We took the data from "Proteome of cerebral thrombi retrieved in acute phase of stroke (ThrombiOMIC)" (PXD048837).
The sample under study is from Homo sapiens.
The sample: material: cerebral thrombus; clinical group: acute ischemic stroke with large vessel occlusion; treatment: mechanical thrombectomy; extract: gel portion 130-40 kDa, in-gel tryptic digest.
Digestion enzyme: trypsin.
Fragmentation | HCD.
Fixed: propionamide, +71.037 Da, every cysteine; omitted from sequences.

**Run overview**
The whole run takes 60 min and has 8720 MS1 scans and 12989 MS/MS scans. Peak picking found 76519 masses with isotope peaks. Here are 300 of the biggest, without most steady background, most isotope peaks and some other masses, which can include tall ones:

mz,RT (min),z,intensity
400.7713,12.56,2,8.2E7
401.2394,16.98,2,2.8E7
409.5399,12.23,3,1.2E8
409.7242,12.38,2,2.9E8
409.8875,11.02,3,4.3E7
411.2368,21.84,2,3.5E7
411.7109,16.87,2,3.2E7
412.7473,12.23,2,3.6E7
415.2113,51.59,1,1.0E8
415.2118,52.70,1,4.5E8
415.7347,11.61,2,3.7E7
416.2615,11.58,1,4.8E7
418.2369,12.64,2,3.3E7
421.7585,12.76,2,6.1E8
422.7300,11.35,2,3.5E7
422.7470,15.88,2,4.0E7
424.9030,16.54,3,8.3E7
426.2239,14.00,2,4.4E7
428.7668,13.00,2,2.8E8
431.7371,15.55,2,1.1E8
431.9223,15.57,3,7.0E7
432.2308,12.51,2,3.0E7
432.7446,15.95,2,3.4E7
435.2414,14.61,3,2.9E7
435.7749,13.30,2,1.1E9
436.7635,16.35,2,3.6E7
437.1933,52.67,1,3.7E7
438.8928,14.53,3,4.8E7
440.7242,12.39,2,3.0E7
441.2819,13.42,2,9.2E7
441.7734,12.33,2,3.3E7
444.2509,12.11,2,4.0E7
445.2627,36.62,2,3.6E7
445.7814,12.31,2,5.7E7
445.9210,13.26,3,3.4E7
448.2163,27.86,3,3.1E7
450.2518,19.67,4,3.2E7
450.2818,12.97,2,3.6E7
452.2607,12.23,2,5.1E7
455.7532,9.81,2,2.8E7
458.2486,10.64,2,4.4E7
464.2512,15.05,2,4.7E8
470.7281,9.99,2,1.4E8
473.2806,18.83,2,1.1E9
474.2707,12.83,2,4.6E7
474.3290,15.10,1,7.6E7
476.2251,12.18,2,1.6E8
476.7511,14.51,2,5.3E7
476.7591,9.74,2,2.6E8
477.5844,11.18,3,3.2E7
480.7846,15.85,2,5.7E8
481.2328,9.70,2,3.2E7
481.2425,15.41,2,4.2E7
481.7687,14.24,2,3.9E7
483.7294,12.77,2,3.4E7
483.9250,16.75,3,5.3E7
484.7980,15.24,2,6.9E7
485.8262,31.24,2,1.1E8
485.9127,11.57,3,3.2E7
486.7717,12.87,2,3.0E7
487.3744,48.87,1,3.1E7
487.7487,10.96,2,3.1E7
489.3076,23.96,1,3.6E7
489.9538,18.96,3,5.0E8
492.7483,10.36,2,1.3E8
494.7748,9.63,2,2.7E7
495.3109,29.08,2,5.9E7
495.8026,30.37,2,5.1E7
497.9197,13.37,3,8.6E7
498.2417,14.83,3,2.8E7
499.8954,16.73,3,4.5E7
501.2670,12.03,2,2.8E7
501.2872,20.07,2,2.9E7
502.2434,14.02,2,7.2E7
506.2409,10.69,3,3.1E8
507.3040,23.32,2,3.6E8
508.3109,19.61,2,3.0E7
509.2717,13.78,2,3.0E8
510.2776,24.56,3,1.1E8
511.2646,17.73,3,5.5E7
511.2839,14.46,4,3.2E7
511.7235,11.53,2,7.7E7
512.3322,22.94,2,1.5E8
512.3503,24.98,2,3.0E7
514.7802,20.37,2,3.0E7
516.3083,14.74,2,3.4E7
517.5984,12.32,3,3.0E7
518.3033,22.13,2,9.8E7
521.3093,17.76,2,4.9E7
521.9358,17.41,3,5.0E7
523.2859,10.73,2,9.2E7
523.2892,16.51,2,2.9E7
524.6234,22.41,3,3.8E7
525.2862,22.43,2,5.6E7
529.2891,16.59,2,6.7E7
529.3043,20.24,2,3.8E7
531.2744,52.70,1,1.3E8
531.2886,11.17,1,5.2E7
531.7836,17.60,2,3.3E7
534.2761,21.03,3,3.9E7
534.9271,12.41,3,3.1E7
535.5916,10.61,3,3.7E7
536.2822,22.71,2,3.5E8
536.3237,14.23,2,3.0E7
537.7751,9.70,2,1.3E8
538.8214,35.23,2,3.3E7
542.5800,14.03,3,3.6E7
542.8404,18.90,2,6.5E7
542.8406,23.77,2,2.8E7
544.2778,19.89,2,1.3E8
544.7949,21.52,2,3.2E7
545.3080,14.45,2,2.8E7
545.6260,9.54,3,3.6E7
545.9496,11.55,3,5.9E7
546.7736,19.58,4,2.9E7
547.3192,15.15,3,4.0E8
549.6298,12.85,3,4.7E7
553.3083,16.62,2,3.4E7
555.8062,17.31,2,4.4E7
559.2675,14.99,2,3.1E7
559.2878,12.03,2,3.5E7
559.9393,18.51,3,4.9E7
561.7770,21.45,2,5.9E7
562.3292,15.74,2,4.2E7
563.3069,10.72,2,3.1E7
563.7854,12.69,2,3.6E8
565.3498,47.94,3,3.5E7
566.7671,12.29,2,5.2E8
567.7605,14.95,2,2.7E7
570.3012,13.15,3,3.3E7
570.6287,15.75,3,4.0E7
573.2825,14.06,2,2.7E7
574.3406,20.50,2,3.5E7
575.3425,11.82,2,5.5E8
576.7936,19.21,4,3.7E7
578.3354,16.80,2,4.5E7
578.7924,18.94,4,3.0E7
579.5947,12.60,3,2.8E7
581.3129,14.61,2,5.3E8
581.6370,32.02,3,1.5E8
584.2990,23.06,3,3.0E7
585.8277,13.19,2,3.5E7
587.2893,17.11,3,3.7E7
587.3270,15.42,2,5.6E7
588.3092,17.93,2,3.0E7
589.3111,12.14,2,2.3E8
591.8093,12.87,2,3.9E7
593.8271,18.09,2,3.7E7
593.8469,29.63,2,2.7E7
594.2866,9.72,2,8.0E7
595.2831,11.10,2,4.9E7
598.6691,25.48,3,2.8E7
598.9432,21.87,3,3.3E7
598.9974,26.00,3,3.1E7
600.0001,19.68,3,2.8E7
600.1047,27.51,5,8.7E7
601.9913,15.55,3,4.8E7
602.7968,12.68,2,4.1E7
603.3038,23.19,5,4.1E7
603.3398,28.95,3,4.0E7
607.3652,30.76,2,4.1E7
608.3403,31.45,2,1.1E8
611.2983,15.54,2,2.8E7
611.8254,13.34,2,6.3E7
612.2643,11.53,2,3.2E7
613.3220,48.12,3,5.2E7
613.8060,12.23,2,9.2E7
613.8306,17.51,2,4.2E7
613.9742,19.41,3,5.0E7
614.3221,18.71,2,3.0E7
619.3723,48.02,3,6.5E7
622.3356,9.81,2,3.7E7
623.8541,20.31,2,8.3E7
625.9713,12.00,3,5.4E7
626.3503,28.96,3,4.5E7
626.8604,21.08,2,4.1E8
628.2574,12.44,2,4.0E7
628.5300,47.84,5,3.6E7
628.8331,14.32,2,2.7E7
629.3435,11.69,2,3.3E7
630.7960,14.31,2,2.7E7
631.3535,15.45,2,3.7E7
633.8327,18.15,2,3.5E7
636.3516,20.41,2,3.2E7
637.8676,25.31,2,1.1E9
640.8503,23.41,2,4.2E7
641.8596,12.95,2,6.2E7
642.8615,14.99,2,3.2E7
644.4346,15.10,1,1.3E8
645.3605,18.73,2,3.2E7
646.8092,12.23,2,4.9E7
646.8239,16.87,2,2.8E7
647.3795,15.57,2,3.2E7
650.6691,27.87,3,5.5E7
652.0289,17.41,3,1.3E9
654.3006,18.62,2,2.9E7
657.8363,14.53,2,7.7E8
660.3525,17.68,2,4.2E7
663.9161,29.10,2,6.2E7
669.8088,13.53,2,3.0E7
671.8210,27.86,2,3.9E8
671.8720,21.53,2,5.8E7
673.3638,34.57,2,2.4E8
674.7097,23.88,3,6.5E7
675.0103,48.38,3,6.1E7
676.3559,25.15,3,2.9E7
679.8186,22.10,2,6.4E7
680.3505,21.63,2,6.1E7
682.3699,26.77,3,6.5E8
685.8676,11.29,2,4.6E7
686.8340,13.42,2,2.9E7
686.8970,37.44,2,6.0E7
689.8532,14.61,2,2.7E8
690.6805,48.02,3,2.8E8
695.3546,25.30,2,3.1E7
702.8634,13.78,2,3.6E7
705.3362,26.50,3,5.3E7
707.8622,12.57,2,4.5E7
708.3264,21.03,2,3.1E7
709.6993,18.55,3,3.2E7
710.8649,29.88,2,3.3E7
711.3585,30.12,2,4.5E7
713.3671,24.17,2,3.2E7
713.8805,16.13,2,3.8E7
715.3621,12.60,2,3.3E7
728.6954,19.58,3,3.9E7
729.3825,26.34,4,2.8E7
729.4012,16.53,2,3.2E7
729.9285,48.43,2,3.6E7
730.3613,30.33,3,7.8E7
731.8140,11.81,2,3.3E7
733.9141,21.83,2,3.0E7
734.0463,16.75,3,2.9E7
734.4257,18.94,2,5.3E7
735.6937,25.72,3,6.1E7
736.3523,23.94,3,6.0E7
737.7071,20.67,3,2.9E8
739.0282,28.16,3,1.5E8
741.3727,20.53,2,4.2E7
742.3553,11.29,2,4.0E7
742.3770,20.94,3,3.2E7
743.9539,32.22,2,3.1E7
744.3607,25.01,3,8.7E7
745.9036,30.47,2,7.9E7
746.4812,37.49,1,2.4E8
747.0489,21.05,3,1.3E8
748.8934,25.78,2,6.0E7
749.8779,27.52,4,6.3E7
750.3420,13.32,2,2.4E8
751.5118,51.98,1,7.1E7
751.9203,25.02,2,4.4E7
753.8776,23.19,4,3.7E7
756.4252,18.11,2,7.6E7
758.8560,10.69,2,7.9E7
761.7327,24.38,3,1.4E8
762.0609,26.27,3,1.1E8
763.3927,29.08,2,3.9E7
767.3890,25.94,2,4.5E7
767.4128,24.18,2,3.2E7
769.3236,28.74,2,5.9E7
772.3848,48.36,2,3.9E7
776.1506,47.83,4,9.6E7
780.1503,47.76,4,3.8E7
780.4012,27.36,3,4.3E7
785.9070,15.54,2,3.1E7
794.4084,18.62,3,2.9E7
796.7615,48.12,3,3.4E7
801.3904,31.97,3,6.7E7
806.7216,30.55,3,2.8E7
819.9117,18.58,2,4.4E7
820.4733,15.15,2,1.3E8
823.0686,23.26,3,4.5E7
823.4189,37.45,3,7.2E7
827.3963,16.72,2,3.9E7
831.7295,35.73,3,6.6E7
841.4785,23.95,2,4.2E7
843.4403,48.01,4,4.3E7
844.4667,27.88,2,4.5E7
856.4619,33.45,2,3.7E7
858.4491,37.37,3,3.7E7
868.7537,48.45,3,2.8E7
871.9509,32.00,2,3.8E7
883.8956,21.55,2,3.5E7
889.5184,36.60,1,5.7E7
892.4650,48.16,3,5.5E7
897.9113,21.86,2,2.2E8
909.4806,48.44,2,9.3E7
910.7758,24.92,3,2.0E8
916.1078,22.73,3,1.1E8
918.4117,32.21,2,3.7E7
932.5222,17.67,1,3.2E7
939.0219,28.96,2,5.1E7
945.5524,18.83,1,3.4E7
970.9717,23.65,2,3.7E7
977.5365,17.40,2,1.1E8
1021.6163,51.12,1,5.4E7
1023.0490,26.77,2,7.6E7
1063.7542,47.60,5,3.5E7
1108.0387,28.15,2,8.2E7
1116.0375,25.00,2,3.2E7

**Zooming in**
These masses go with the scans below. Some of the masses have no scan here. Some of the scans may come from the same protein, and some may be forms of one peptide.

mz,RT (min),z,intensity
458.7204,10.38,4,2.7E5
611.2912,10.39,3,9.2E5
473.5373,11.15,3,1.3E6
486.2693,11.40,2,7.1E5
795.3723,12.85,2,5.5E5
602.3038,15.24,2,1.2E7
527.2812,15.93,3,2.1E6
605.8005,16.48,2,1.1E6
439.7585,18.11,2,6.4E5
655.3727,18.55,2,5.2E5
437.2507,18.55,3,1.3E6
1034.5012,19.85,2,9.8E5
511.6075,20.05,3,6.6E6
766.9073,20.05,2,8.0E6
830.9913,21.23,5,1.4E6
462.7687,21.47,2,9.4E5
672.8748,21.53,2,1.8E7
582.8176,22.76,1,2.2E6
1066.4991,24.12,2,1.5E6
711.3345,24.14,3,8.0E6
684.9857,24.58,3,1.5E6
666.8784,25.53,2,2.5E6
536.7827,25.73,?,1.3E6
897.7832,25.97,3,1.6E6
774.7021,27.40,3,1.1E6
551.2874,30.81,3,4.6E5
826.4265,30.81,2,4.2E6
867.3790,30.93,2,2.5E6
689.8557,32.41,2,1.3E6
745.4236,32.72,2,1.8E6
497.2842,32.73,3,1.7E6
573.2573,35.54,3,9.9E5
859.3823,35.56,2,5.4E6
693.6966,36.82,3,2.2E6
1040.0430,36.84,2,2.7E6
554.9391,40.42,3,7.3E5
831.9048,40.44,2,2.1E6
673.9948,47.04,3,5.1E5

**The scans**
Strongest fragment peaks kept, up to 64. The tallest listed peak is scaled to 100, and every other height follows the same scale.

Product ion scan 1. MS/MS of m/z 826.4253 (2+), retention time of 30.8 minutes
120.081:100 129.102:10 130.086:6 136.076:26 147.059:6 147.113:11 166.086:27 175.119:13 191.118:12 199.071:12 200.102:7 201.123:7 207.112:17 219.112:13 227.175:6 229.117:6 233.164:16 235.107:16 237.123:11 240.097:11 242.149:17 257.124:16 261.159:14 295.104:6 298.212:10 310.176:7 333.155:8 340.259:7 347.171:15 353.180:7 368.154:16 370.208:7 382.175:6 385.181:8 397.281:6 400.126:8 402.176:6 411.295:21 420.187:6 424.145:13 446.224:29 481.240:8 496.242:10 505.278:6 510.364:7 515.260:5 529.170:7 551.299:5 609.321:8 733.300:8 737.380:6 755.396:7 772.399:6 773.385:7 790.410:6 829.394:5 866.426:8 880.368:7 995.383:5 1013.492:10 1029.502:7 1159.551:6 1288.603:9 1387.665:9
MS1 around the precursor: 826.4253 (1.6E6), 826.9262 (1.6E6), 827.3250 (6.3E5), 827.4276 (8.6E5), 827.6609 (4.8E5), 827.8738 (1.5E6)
ID: FANSLTGVQQQLQAF [fairly confident]
Annotated peaks:
120.081: immonium F
166.086: y1
191.118: a2
219.112: b2
237.123: y2
333.155: b3
347.171: y3-H2O
370.208: int(QQL)
385.181: int(QQQ)
402.176: b4-H2O
420.187: b4
515.260: b5-H2O
772.399: b8-H2O
773.385: b8-NH3
790.410: b8
1029.502: b10-NH3

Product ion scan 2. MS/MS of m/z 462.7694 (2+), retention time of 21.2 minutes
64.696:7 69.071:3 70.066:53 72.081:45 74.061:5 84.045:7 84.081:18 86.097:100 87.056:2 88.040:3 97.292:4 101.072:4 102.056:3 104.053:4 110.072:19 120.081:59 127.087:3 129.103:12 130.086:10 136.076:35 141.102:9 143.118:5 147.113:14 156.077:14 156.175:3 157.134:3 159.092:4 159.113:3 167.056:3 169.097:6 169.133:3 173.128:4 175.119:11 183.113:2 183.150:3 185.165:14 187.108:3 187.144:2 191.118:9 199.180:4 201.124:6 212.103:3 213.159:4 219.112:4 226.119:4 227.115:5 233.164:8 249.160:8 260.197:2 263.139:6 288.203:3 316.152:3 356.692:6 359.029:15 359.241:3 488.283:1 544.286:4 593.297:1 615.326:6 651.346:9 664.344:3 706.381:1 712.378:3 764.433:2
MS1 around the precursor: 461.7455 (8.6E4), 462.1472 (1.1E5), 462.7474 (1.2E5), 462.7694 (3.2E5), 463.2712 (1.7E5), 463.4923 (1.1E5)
ID: VLPAGLFAH [tentative]
Annotated peaks:
70.066: immonium P
72.081: immonium V
86.097: immonium L/I
110.072: immonium H
120.081: immonium F
141.102: int(PA-CO)
156.077: y1
169.097: int(PA)
185.165: a2
191.118: int(FA-CO)
213.159: b2
219.112: int(FA)
226.119: int(PAG)
227.115: y2
356.692: y7++
544.286: y5
615.326: y6
712.378: y7

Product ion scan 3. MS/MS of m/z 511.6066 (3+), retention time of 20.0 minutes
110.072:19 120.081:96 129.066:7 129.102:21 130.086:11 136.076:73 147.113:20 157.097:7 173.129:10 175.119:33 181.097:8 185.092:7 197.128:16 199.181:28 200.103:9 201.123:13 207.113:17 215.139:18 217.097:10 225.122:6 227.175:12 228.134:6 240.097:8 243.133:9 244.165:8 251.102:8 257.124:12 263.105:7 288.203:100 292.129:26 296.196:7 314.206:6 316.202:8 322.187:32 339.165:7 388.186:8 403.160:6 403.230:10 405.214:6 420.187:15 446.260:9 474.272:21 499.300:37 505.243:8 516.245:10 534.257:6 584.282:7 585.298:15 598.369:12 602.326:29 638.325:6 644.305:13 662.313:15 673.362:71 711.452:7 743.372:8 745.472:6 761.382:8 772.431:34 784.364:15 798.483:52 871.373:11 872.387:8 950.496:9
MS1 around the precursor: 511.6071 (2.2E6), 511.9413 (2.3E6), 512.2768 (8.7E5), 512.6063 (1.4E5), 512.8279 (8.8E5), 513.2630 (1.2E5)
ID: ELYQQVVAQADLR [confident]
Annotated peaks:
136.076: immonium Y
175.119: y1
200.103: int(AQ)
215.139: a2
225.122: b2-H2O
228.134: int(QV)
243.133: b2
257.124: int(QQ)
288.203: y2
292.129: int(YQ)
388.186: b3-H2O
403.230: y3
405.214: int(LYQ)
420.187: int(YQQ)
474.272: y4
516.245: b4-H2O
534.257: b4
585.298: y5-NH3
602.326: y5
644.305: b5-H2O
662.313: b5
673.362: y6
743.372: b6-H2O
761.382: b6
772.431: y7

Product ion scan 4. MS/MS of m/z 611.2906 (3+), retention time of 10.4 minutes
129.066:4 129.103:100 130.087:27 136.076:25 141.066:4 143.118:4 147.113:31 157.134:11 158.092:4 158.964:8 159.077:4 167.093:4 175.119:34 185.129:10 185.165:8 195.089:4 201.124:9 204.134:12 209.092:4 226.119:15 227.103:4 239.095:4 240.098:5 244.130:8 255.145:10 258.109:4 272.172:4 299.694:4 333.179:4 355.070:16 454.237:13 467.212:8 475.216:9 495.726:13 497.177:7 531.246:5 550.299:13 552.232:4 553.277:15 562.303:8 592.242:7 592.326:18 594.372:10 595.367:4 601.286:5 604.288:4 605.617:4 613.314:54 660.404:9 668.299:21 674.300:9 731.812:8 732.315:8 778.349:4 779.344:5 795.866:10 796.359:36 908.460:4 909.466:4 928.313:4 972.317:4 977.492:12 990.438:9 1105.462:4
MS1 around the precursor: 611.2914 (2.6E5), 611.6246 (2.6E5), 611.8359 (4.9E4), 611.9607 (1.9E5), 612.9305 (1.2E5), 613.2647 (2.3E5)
ID: AGIKDEIDGHQDSYQR [confident]
Annotated peaks:
129.066: b2
136.076: immonium Y
158.092: y1-NH3
175.119: y1
467.212: y7++
495.726: y8++
553.277: y4
605.617: prec-NH3+++
668.299: y5
674.300: y11++
731.812: y12++
732.315: y12++ M+1
778.349: y6-H2O
795.866: y13++
796.359: y6
990.438: y8
1105.462: y9

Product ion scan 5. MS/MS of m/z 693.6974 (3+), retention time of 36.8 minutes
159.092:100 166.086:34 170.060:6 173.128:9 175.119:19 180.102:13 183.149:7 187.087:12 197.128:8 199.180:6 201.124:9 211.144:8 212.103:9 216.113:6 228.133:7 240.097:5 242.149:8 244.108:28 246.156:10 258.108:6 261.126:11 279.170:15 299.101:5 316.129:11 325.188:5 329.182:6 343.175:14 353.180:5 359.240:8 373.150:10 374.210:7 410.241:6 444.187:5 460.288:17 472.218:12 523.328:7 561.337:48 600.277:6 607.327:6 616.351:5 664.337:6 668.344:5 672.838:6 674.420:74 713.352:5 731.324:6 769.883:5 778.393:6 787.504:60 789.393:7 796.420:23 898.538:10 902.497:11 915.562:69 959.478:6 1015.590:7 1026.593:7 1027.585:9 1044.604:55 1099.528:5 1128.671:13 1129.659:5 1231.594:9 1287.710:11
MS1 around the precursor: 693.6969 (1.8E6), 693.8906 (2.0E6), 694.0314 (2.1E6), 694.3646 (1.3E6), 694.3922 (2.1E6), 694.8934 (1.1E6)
ID: LPLAQSADYGTNLQTVQLF [fairly confident]
Annotated peaks:
166.086: y1
183.149: a2
211.144: b2
279.170: y2
523.328: b5
796.420: b8
959.478: b9
1231.594: b12

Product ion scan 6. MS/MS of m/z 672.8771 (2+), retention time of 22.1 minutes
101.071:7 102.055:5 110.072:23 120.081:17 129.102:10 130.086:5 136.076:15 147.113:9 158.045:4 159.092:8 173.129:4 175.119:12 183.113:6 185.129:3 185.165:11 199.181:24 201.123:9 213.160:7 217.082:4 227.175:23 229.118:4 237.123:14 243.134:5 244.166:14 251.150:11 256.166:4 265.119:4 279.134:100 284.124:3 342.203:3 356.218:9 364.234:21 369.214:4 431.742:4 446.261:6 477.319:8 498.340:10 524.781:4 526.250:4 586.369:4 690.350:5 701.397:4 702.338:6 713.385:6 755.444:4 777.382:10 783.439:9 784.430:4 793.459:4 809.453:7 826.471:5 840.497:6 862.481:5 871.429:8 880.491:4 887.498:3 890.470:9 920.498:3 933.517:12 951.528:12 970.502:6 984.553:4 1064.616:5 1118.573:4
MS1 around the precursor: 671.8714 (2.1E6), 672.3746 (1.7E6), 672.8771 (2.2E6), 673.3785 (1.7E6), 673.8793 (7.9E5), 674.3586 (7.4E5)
ID: LLEVLSGEM(ox)LPK [confident]
Annotated peaks:
102.055: immonium E
129.102: y1-H2O
130.086: y1-NH3
147.113: y1
199.181: a2
227.175: b2
244.166: y2
342.203: int(LEV)
356.218: b3
690.350: y6
713.385: y7-CH4SO
777.382: y7
826.471: y8-CH4SO
890.470: y8
1118.573: y10

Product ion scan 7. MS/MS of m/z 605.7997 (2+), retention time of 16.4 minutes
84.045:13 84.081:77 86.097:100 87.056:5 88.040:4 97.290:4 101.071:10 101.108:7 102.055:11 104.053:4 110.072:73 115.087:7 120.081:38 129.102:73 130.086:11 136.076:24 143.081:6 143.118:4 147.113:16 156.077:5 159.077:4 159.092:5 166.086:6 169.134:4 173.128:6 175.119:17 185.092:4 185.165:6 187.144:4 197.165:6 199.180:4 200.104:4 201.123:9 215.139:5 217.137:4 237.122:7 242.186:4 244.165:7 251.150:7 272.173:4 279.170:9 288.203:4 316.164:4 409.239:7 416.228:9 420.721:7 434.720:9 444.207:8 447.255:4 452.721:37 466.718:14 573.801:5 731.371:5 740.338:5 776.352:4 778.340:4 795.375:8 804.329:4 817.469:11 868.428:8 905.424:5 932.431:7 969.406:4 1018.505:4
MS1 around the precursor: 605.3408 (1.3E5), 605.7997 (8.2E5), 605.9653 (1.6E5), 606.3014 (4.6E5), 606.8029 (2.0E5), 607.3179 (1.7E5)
ID: KLENM(ox)YHLF [doubtful]
Annotated peaks:
84.045: immonium E-H2O
84.081: immonium K-NH3
86.097: immonium L/I
87.056: immonium N
101.108: a1
102.055: immonium E
104.053: immonium M
110.072: immonium H
120.081: immonium F
136.076: immonium Y
166.086: y1
242.186: b2
279.170: y2
416.228: y3
466.718: b7++
573.801: prec-CH4SO++
731.371: b6-CH4SO
778.340: b6-NH3
795.375: b6
868.428: b7-CH4SO
932.431: b7
969.406: y7
1018.505: y8-CH4SO

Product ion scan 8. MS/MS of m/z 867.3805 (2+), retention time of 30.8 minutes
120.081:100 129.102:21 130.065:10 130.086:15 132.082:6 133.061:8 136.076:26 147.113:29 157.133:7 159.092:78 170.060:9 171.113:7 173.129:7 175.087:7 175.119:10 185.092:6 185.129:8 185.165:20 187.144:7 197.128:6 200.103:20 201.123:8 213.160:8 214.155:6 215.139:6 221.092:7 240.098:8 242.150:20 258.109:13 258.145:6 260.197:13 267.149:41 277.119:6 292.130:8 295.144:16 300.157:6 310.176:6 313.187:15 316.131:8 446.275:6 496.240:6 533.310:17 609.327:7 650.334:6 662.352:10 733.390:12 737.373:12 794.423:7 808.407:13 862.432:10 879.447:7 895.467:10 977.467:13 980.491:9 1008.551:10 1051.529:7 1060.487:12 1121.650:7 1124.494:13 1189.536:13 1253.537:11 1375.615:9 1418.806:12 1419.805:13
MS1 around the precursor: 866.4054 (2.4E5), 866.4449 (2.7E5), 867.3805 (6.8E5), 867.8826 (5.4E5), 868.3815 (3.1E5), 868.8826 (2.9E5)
ID: FFWEM(ox)DEAESWIK [confident]
Annotated peaks:
120.081: immonium F
129.102: y1-H2O
130.086: y1-NH3
147.113: y1
159.092: immonium W
260.197: y2
267.149: a2
295.144: b2
316.131: int(WE)
446.275: y3
533.310: y4
662.352: y5
733.390: y6
862.432: y7
977.467: y8
1124.494: y9
1189.536: y10-CH4SO
1253.537: y10
1375.615: y11-CH4SO

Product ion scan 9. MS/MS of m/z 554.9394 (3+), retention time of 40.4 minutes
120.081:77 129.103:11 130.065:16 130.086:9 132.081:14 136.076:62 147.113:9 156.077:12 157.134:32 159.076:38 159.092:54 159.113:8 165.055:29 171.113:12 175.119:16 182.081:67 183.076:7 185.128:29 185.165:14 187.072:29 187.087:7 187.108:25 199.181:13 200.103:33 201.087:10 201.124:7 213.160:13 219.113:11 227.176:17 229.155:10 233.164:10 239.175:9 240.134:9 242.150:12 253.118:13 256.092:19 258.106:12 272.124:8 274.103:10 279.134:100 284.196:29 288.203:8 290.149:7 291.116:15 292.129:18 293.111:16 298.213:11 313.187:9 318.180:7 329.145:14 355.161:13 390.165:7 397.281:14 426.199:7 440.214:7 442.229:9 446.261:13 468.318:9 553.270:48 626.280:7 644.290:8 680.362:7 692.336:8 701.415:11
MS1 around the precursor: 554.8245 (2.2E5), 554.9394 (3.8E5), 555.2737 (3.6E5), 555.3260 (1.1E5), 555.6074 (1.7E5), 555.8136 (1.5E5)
ID: DASVAEAWLIAQEPY [fairly confident]
Annotated peaks:
136.076: immonium Y
159.076: a2
159.092: immonium W
182.081: y1
187.072: b2
256.092: b3-H2O
272.124: int(AEA)
274.103: b3
279.134: y2
298.213: int(LIA)
313.187: int(IAQ)
329.145: int(AQE)
355.161: b4-H2O
390.165: y3-H2O
426.199: b5-H2O
442.229: int(IAQE)
626.280: b7-H2O
644.290: b7

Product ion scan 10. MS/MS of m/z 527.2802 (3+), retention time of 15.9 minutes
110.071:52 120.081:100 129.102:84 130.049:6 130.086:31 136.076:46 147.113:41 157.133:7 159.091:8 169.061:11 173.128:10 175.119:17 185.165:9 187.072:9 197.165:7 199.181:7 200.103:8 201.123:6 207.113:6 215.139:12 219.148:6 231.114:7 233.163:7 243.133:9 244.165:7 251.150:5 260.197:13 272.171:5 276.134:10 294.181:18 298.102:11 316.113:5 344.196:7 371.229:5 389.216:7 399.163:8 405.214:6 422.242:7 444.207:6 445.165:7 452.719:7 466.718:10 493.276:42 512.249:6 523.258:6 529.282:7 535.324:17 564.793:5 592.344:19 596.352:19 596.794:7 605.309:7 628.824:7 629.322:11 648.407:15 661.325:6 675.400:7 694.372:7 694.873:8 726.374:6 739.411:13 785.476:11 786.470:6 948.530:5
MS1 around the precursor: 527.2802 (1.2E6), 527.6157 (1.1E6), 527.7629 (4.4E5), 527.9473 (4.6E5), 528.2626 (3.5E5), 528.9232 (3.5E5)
ID: KLENM(ox)YHLFQLK [confident]
Annotated peaks:
110.071: immonium H
120.081: immonium F
129.102: y1-H2O
130.086: y1-NH3
136.076: immonium Y
147.113: y1
215.139: int(LE-CO)
243.133: int(LE)
251.150: int(HL)
260.197: y2
276.134: int(FQ)
371.229: b3
389.216: int(LFQ)
466.718: b7++
523.258: b8++
535.324: y4
596.794: b9++
605.309: y9++
648.407: y5
694.372: y11-CH4SO++
694.873: y11-CH4SO++ M+1
726.374: y11++
948.530: y7

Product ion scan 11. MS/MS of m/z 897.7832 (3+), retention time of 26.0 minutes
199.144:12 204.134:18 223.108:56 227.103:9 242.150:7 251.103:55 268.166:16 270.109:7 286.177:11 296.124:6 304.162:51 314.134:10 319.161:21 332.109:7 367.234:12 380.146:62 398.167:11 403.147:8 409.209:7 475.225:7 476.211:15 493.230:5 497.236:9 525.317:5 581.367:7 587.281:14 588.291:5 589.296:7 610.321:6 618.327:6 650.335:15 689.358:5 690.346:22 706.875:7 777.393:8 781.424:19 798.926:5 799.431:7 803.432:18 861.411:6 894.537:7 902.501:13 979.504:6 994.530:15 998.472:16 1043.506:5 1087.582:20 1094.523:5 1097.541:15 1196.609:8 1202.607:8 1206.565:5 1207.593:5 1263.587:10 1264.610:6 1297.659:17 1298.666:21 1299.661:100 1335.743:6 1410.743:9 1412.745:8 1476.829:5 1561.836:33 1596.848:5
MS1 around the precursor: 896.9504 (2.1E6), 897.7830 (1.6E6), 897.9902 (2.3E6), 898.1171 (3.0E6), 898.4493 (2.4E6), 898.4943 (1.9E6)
ID: AVASEDMPESLPEAEQLLQQHAGIK [fairly confident]
Annotated peaks:
242.150: b3
525.317: y5
781.424: y7
994.530: y18++
1264.610: b24-NH3++
1335.743: y12
1561.836: y14

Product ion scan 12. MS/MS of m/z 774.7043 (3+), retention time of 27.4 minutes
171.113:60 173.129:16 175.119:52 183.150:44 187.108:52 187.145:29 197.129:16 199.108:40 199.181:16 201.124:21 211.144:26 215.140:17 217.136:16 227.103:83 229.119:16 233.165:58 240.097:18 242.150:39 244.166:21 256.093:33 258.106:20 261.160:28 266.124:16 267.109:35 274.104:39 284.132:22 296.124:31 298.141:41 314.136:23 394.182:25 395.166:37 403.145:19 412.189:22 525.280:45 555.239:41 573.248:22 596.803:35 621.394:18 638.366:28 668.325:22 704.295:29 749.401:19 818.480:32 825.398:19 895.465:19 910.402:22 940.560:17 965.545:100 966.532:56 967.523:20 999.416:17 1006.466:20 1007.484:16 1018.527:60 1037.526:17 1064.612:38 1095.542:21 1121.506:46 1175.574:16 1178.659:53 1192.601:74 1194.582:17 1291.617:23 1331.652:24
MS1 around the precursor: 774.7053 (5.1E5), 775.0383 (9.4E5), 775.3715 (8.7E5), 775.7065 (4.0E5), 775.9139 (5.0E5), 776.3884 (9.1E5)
Against scan 11, the neutral mass is about 369.24 Da lighter. Shared peaks include that scan's b3. Shifted by that mass: scan 11's y7 to 412.189 (y3 here), y14 to 1192.601 (y10 here).
ID: AVASEDMPESLPEAEQLLQQH [confident]
Annotated peaks:
171.113: b2
242.150: b3
266.124: y2-H2O
267.109: y2-NH3
284.132: y2
296.124: int(PES-H2O)
298.141: int(PEA)
314.136: int(PES)
394.182: y3-H2O
395.166: y3-NH3
403.145: int(ASED)
412.189: y3
525.280: y4
555.239: b6-H2O
573.248: b6
596.803: y10++
638.366: y5
668.325: int(PEAEQL)
704.295: b7
749.401: y6-NH3
895.465: y7
999.416: b10-H2O
1095.542: y9
1175.574: y10-NH3
1192.601: y10

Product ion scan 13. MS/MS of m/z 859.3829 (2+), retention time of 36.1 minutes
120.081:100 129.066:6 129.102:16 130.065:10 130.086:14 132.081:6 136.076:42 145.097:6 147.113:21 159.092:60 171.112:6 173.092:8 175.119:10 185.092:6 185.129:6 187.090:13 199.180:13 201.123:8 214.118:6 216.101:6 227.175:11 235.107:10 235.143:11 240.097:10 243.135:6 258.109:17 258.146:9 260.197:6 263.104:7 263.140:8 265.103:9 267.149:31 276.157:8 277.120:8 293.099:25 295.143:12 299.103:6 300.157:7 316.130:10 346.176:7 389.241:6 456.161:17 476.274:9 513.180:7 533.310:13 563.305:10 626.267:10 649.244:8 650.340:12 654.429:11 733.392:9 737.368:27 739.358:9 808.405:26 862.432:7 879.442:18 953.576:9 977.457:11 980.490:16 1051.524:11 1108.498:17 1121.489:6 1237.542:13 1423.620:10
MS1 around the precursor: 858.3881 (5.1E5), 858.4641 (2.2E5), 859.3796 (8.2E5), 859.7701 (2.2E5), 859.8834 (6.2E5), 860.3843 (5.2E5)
Relative to scan 8, this peptide measures about 16.00 Da lighter. Shared peaks include scan 8's b2, y1, y2, y4, y6, y7 and y8. Moved by the same mass: that scan's y9 to 1108.498, y10 to 1237.542.
ID: FFWEMDEAESWIK [confident]
Annotated peaks:
120.081: immonium F
129.102: y1-H2O
130.086: y1-NH3
147.113: y1
159.092: immonium W
260.197: y2
267.149: a2
295.143: b2
533.310: y4
733.392: y6
862.432: y7
977.457: y8
1108.498: y9
1237.542: y10
1423.620: y11

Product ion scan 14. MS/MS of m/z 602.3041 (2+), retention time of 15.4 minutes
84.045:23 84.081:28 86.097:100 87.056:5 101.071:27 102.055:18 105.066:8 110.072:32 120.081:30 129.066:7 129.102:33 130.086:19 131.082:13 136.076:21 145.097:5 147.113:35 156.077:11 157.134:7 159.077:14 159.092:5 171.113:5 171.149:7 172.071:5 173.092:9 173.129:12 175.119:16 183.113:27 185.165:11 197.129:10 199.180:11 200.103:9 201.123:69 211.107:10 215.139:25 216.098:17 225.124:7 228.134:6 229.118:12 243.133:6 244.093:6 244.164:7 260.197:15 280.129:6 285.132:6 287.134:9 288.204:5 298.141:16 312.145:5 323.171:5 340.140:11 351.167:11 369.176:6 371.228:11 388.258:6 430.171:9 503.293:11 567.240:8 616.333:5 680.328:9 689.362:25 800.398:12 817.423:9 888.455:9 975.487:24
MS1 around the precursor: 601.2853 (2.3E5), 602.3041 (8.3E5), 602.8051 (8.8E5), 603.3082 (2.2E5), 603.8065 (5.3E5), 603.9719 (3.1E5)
ID: EVSAQWDQLK [confident]
Annotated peaks:
84.045: immonium E-H2O
84.081: immonium K-NH3
86.097: immonium L/I
101.071: immonium Q
102.055: a1
129.102: y1-H2O
130.086: y1-NH3
131.082: int(SA-CO)
147.113: y1
159.077: int(SA)
159.092: immonium W
200.103: int(AQ)
201.123: a2
211.107: b2-H2O
216.098: int(DQ-CO)
229.118: b2
244.093: int(DQ)
260.197: y2
287.134: int(SAQ)
298.141: b3-H2O
369.176: b4-H2O
371.228: y3-NH3
388.258: y3
430.171: int(QWD)
689.362: y5
800.398: y6-NH3
817.423: y6
888.455: y7
975.487: y8

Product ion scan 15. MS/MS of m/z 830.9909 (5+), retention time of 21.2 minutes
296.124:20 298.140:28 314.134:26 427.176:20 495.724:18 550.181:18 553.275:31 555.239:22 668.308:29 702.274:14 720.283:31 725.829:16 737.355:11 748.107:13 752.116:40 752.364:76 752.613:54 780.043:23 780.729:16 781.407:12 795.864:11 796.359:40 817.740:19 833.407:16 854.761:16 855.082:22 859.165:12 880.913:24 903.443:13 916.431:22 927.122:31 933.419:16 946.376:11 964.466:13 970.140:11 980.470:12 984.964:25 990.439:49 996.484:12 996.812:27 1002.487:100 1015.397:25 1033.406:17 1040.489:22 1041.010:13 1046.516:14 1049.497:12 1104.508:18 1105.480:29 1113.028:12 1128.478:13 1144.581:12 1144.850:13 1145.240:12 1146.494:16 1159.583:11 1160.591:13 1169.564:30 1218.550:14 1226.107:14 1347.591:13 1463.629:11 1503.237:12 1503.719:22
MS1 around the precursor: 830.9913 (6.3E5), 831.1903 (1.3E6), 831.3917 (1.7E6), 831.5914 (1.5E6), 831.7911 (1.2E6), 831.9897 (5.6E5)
Against scan 4, the neutral mass is about 2319.07 Da heavier. Shared peaks include scan 4's y4, y5, y6, y8, y8++, y9 and y13++.
ID: AVASEDM(ox)PESLPEAEQLLQQHAGIKDEIDGHQDSYQR [confident]
Annotated peaks:
296.124: int(PES-H2O)
298.140: int(PEA)
314.134: int(PES)
495.724: y8++
553.275: y4
555.239: b6-H2O
668.308: y5
702.274: b7-H2O
720.283: b7
780.043: y20+++
795.864: y13++
796.359: y6
817.740: y21+++
880.913: y15++
903.443: y23+++
916.431: y16++
927.122: y24+++
933.419: y7
946.376: b9
970.140: y25+++
984.964: y17++
990.439: y8
1002.487: y26+++
1015.397: b10-H2O
1033.406: b10
1040.489: y18-NH3++
1104.508: y19-NH3++
1105.480: y9
1113.028: y19++
1128.478: b11-H2O
1146.494: b11
1169.564: y20++
1218.550: y10
1226.107: y21++
1347.591: y11
1503.237: y26++

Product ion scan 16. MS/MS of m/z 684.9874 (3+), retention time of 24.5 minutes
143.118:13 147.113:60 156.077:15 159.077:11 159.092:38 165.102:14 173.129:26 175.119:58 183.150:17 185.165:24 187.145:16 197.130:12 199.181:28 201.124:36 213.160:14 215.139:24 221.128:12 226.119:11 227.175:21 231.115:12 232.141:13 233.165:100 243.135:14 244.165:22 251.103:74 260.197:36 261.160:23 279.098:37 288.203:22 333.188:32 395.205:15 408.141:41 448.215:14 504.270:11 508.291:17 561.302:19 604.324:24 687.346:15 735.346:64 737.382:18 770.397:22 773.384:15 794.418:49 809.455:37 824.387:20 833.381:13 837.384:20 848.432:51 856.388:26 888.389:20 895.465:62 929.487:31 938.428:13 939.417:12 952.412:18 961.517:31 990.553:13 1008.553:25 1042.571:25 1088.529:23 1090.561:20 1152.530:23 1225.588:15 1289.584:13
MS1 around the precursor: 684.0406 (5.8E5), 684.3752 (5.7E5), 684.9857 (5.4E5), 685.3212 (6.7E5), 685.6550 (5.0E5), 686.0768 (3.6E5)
ID: LFQDM(ox)LHSIDWM(ox)DEIK [confident]
Annotated peaks:
147.113: y1
159.092: immonium W
233.165: a2
260.197: y2
261.160: b2
504.270: y4
773.384: y6-CH4SO
837.384: y6
952.412: y7
1088.529: y9-CH4SO
1152.530: y9
1225.588: y10-CH4SO
1289.584: y10

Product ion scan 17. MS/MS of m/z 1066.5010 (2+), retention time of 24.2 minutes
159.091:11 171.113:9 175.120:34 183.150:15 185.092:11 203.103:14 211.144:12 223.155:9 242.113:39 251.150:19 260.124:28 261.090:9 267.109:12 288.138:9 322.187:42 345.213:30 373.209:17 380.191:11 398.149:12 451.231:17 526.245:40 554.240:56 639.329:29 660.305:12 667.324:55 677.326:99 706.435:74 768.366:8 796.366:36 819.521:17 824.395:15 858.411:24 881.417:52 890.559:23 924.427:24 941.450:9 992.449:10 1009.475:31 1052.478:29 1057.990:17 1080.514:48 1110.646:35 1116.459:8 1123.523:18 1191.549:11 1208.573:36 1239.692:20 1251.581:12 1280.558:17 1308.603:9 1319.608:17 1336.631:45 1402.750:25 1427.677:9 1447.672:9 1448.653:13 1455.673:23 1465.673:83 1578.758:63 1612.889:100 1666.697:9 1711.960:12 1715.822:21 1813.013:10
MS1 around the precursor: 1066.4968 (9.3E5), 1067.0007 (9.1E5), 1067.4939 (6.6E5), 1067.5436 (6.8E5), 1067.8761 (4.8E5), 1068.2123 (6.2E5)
ID: GVMEHLEQQAQGFPEEFR [confident]
Annotated peaks:
175.120: y1
223.155: int(HL-CO)
251.150: int(HL)
261.090: int(ME)
267.109: int(EH)
288.138: b3
322.187: y2
380.191: int(EHL)
398.149: int(MEH)
451.231: y3
526.245: a5
554.240: b5
639.329: a6
660.305: y5-NH3
667.324: b6
677.326: y5
796.366: b7
824.395: y6
858.411: y14++
881.417: y7
924.427: b8
992.449: y8-NH3
1009.475: y8
1052.478: b9
1057.990: prec-NH3++
1080.514: y9
1123.523: b10
1191.549: y10-NH3
1208.573: y10
1251.581: b11
1308.603: b12
1319.608: y11-NH3
1336.631: y11
1427.677: a13
1447.672: y12-H2O
1448.653: y12-NH3
1455.673: b13
1465.673: y12
1578.758: y13
1715.822: y14
Another precursor seems to contribute: TTGIVM(ox)DSGDGVTHTVPIYEGYALPHAILR [z=3] - b2 203.103, b3 260.124, b4 373.209, y6 706.435, y7 819.521, y8 890.559, y10 1110.646, y11 1239.692, y12 1402.750, y14 1612.889, y15 1711.960, y16 1813.013

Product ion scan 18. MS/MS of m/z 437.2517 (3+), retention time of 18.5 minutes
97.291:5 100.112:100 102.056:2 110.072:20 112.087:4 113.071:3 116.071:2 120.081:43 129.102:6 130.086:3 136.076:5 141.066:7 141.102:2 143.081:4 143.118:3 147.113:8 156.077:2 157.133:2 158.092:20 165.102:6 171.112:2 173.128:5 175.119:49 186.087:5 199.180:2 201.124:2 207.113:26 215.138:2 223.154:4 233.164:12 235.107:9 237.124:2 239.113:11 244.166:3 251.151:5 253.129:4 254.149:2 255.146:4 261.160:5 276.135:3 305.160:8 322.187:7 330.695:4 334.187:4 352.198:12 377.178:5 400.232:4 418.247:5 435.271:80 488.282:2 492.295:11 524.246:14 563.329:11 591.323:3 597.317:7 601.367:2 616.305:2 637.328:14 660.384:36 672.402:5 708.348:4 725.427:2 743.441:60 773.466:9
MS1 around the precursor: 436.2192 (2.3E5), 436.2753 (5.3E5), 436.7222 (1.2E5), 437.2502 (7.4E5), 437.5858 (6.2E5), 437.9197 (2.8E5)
ID: NAITHLPAGIFR [confident]
Annotated peaks:
110.072: immonium H
112.087: immonium R-NH3
120.081: immonium F
143.118: int(GI-CO)
158.092: a2
171.112: int(GI)
175.119: y1
186.087: b2
215.138: int(IT)
223.154: int(HL-CO)
233.164: int(IF-CO)
239.113: int(TH)
251.151: int(HL)
261.160: int(IF)
305.160: y2-NH3
322.187: y2
330.695: y6++
334.187: int(ITH-H2O)
352.198: int(ITH)
418.247: y3-NH3
435.271: y3
492.295: y4
563.329: y5
660.384: y6
773.466: y7

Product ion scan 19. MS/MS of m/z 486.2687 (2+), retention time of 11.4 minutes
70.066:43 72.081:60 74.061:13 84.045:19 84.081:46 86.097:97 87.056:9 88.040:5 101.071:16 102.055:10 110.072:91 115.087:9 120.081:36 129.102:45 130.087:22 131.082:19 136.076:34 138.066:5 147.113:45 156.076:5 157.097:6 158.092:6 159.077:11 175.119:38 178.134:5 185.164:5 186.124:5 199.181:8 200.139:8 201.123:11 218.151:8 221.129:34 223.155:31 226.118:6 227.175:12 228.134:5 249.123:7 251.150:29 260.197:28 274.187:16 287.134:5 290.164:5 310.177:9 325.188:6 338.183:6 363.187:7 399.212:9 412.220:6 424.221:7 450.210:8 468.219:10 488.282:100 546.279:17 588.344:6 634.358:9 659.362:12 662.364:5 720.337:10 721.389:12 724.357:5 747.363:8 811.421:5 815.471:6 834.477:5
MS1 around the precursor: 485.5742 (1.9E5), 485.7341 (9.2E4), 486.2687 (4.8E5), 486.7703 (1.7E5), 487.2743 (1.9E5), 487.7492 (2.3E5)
ID: HLSPLNYK [confident]
Annotated peaks:
70.066: immonium P
84.081: immonium K-NH3
86.097: immonium L/I
87.056: immonium N
110.072: immonium H
129.102: y1-H2O
130.087: y1-NH3
136.076: immonium Y
147.113: y1
223.155: a2
251.150: b2
310.177: y2
325.188: int(PLN)
338.183: b3
412.220: int(SPLN)
424.221: y3
634.358: y5
662.364: b6
721.389: y6
834.477: y7

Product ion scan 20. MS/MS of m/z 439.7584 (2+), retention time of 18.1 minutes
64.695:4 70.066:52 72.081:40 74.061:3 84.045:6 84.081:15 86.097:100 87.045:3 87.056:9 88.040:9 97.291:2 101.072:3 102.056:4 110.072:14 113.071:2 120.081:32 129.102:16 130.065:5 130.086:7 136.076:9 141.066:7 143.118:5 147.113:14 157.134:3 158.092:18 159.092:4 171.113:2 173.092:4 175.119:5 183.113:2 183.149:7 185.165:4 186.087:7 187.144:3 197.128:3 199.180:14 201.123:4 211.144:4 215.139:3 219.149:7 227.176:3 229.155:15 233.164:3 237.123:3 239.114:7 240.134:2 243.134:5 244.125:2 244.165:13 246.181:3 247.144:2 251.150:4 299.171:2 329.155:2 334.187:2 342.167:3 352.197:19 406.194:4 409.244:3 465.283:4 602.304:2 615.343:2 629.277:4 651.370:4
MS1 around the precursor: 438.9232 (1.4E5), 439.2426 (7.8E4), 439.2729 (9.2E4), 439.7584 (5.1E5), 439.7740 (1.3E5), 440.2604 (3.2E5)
ID: unassigned

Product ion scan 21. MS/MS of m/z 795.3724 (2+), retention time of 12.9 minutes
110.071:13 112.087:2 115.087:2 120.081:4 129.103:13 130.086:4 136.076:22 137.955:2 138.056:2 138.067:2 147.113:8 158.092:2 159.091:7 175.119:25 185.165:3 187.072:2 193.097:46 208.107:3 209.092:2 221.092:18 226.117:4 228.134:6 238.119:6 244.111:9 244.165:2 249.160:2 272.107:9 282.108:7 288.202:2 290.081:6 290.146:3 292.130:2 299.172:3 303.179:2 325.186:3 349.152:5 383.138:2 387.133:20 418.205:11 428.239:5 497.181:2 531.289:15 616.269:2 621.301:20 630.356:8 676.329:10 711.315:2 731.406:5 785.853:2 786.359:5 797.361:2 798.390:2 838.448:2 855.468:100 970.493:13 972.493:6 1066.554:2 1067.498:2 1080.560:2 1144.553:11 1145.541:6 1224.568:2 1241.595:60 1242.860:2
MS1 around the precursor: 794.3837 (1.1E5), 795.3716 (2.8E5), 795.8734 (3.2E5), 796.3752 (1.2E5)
ID: GYQPCDPQVIQDR [confident]
Annotated peaks:
112.087: immonium R-NH3
136.076: immonium Y
158.092: y1-NH3
175.119: y1
193.097: a2
221.092: b2
226.117: int(QP)
228.134: int(QV)
244.111: int(PC-CO)
272.107: int(PC)
290.081: int(CD)
290.146: y2
292.130: int(YQ)
325.186: int(PQV)
349.152: b3
387.133: int(PCD)
418.205: y3
428.239: y7++
531.289: y4
621.301: y10++
630.356: y5
676.329: y11-H2O++
711.315: int(PCDPQV)
838.448: y7-NH3
855.468: y7
970.493: y8
1224.568: y10-NH3
1241.595: y10

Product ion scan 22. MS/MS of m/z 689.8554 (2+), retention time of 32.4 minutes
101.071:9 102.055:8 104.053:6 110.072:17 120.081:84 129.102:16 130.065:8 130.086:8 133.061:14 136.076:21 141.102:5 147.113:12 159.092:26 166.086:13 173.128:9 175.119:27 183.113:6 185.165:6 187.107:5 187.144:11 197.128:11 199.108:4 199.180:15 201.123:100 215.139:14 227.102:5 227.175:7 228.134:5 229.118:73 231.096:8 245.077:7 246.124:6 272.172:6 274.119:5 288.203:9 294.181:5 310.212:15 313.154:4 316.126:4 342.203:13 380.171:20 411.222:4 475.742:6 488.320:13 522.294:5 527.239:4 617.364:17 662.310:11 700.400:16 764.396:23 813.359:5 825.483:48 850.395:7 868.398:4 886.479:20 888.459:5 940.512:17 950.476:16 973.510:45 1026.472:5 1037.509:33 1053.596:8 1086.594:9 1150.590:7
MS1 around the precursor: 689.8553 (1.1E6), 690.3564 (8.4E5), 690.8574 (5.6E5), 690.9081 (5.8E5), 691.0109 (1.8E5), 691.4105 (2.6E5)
ID: DLLSWM(ox)ESIIR [confident]
Annotated peaks:
102.055: immonium E
104.053: immonium M
159.092: immonium W
175.119: y1
201.123: a2
229.118: b2
288.203: y2
342.203: b3
411.222: b4-H2O
475.742: y7++
488.320: y4
617.364: y5
700.400: y6-CH4SO
764.396: y6
886.479: y7-CH4SO
950.476: y7
973.510: y8-CH4SO
1037.509: y8
1086.594: y9-CH4SO
1150.590: y9

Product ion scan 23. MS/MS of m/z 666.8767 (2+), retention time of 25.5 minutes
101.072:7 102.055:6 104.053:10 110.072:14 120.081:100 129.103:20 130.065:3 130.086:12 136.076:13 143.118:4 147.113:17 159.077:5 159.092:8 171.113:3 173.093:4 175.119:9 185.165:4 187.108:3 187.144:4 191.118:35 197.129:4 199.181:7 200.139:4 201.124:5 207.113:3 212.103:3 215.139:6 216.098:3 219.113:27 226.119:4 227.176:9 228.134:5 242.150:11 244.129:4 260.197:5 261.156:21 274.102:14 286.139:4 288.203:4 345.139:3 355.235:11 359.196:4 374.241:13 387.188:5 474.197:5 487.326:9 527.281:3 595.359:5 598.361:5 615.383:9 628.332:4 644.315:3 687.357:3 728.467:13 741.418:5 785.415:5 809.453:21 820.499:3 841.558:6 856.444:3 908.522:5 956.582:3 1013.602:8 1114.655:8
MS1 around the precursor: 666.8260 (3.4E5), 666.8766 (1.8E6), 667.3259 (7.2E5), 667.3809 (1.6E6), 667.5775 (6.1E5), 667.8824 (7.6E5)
ID: FATGDIIQIINK [confident]
Annotated peaks:
101.072: immonium Q
120.081: immonium F
129.103: y1-H2O
130.086: y1-NH3
147.113: y1
159.077: int(TG)
173.093: int(AT)
191.118: a2
199.181: int(II-CO)
200.139: int(IN-CO)
219.113: b2
227.176: int(II)
228.134: int(IN)
242.150: int(IQ)
244.129: y2-NH3
261.156: y2
274.102: int(TGD)
286.139: int(GDI)
345.139: int(ATGD)
355.235: int(IIQ)
374.241: y3
387.188: int(TGDI)
474.197: b5-H2O
487.326: y4
598.361: y5-NH3
615.383: y5
728.467: y6
841.558: y7
956.582: y8
1013.602: y9
1114.655: y10

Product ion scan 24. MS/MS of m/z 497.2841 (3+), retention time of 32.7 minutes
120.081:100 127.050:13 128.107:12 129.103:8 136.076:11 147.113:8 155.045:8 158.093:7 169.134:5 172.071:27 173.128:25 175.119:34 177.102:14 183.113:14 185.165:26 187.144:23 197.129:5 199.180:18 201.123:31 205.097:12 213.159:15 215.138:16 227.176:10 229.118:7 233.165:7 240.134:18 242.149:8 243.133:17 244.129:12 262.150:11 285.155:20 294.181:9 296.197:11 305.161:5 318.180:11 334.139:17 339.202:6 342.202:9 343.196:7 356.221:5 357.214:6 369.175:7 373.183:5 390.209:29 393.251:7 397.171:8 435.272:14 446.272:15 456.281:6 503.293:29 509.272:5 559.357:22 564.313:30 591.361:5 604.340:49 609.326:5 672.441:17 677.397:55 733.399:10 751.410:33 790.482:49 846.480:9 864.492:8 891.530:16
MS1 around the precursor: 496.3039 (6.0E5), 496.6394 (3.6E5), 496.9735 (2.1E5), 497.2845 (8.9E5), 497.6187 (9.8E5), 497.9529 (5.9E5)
ID: GNLEVLLFTIQSR [confident]
Annotated peaks:
120.081: immonium F
155.045: b2-NH3
158.093: y1-NH3
172.071: b2
175.119: y1
262.150: y2
285.155: b3
342.202: int(LEV)
343.196: int(TIQ)
373.183: y3-NH3
390.209: y3
397.171: b4-NH3
503.293: y4
604.340: y5
609.326: b6-NH3
733.399: y6-H2O
751.410: y6
846.480: y7-H2O
864.492: y7
Another precursor seems to contribute: VTILELFR [z=2] - b2 201.123, y3 435.272, y4 564.313, y5 677.397, y6 790.482, y7 891.530

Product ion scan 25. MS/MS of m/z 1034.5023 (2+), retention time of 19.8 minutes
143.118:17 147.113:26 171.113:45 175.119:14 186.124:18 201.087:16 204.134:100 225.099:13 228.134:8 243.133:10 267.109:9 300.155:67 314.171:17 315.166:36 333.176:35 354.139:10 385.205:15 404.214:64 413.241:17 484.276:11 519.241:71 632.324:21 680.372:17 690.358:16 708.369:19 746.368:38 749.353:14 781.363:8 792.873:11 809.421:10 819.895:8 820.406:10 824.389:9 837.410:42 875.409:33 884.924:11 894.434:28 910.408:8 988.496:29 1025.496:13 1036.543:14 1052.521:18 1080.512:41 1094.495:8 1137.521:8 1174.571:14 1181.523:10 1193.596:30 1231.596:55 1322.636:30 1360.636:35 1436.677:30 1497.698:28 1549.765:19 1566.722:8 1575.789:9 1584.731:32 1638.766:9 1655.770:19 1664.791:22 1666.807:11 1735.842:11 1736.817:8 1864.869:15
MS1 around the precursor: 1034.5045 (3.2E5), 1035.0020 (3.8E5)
ID: VAELASHEGWLENIDAEGK [confident]
Annotated peaks:
143.118: a2
147.113: y1
171.113: b2
186.124: y2-H2O
201.087: int(AE)
204.134: y2
225.099: int(SH)
228.134: int(NI)
243.133: int(EL)
267.109: int(HE)
300.155: b3
314.171: int(AEL)
315.166: y3-H2O
333.176: y3
354.139: int(SHE)
385.205: int(AELA)
404.214: y4
413.241: b4
484.276: b5
519.241: y5
632.324: y6
680.372: a7
690.358: b7-H2O
708.369: b7
746.368: y7
749.353: y13++
792.873: y14++
809.421: a8
824.389: b15-NH3++
837.410: b8
875.409: y8
884.924: y16++
894.434: b9
988.496: y9
1025.496: prec-H2O++
1052.521: a10
1080.512: b10
1174.571: y10
1193.596: b11
1231.596: y11
1322.636: b12
1360.636: y12
1436.677: b13
1497.698: y13
1549.765: b14
1566.722: y14-H2O
1584.731: y14
1655.770: y15
1664.791: b15
1735.842: b16
1864.869: b17

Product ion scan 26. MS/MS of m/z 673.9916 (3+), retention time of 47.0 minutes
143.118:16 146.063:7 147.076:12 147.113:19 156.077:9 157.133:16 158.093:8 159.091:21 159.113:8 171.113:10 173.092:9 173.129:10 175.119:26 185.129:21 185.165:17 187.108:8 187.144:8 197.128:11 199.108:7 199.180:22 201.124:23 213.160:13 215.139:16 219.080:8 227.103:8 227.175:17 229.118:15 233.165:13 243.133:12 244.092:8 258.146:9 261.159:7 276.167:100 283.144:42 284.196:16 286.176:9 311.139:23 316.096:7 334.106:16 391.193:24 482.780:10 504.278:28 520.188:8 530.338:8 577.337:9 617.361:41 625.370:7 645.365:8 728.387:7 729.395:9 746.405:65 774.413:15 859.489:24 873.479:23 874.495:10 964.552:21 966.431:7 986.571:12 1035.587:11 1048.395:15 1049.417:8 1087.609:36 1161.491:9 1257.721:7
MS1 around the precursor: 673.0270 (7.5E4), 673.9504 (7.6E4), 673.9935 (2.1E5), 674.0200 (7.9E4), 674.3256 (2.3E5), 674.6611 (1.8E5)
ID: DGLNEM(ox)WADLLELIDTR [confident]
Annotated peaks:
158.093: y1-NH3
159.091: immonium W
175.119: y1
258.146: a3
276.167: y2
391.193: y3
504.278: y4
520.188: int(M(ox)WAD)
617.361: y5
728.387: y6-H2O
746.405: y6
859.489: y7
1048.395: b9
1087.609: y9
1161.491: b10

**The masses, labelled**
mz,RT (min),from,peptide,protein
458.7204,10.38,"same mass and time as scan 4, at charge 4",AGIKDEIDGHQDSYQR,SPTB
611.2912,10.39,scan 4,AGIKDEIDGHQDSYQR,SPTB
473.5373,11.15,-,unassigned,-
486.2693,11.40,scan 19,HLSPLNYK,TMEM63A
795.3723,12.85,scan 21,GYQPCDPQVIQDR,SPTB
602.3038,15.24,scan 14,EVSAQWDQLK,SPTB
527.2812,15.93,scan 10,KLENM(ox)YHLFQLK,SPTB
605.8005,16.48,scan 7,KLENM(ox)YHLF (only a guess),"SPTB, if the peptide is right"
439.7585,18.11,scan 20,unassigned,-
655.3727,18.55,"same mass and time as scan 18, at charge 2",NAITHLPAGIFR,CPN2
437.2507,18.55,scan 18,NAITHLPAGIFR,CPN2
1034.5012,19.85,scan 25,VAELASHEGWLENIDAEGK,SPTB
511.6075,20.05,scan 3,ELYQQVVAQADLR,SPTB
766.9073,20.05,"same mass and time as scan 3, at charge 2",ELYQQVVAQADLR,SPTB
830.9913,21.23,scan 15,AVASEDM(ox)PESLPEAEQLLQQHAGIKDEIDGHQDSYQR,SPTB
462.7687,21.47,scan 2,VLPAGLFAH (only a guess),"CPN2, if the peptide is right"
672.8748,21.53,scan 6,LLEVLSGEM(ox)LPK,SPTB
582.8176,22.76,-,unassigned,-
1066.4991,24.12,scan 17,GVMEHLEQQAQGFPEEFR,SPTB
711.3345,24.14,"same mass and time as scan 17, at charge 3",GVMEHLEQQAQGFPEEFR,SPTB
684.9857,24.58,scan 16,LFQDM(ox)LHSIDWM(ox)DEIK,SPTB
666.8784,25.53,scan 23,FATGDIIQIINK,MPP1
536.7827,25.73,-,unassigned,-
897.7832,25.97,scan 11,AVASEDMPESLPEAEQLLQQHAGIK,SPTB
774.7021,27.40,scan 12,AVASEDMPESLPEAEQLLQQH,SPTB
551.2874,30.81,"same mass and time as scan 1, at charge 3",FANSLTGVQQQLQAF,SPTB
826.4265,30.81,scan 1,FANSLTGVQQQLQAF,SPTB
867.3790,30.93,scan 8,FFWEM(ox)DEAESWIK,SPTB
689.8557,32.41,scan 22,DLLSWM(ox)ESIIR,SPTB
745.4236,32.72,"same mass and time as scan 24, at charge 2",GNLEVLLFTIQSR,SPTB
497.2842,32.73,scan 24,GNLEVLLFTIQSR,SPTB
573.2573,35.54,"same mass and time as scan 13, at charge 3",FFWEMDEAESWIK,SPTB
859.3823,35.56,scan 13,FFWEMDEAESWIK,SPTB
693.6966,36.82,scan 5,LPLAQSADYGTNLQTVQLF,SPTB
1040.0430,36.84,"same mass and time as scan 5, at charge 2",LPLAQSADYGTNLQTVQLF,SPTB
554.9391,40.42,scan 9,DASVAEAWLIAQEPY,SPTB
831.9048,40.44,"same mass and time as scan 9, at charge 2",DASVAEAWLIAQEPY,SPTB
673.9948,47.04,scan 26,DGLNEM(ox)WADLLELIDTR,SPTB

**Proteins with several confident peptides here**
- Scans 1, 3, 4, 5, 6, 8, 9, 10, 11, 12, 13, 14, 15, 16, 17, 21, 22, 24, 25 and 26: 19 peptides of Spectrin beta chain, erythrocytic (SPTB, P11277). These scans cover residues 91-102, 330-344, 360-372, 533-548, 599-611, 642-654, 720-729, 797-814, 828-840, 1083-1119, 1319-1337, 1498-1516, 1685-1696, 1773-1789, 1914-1924 and 2017-2031 of its 2137 residues. Scan 7 may belong here too.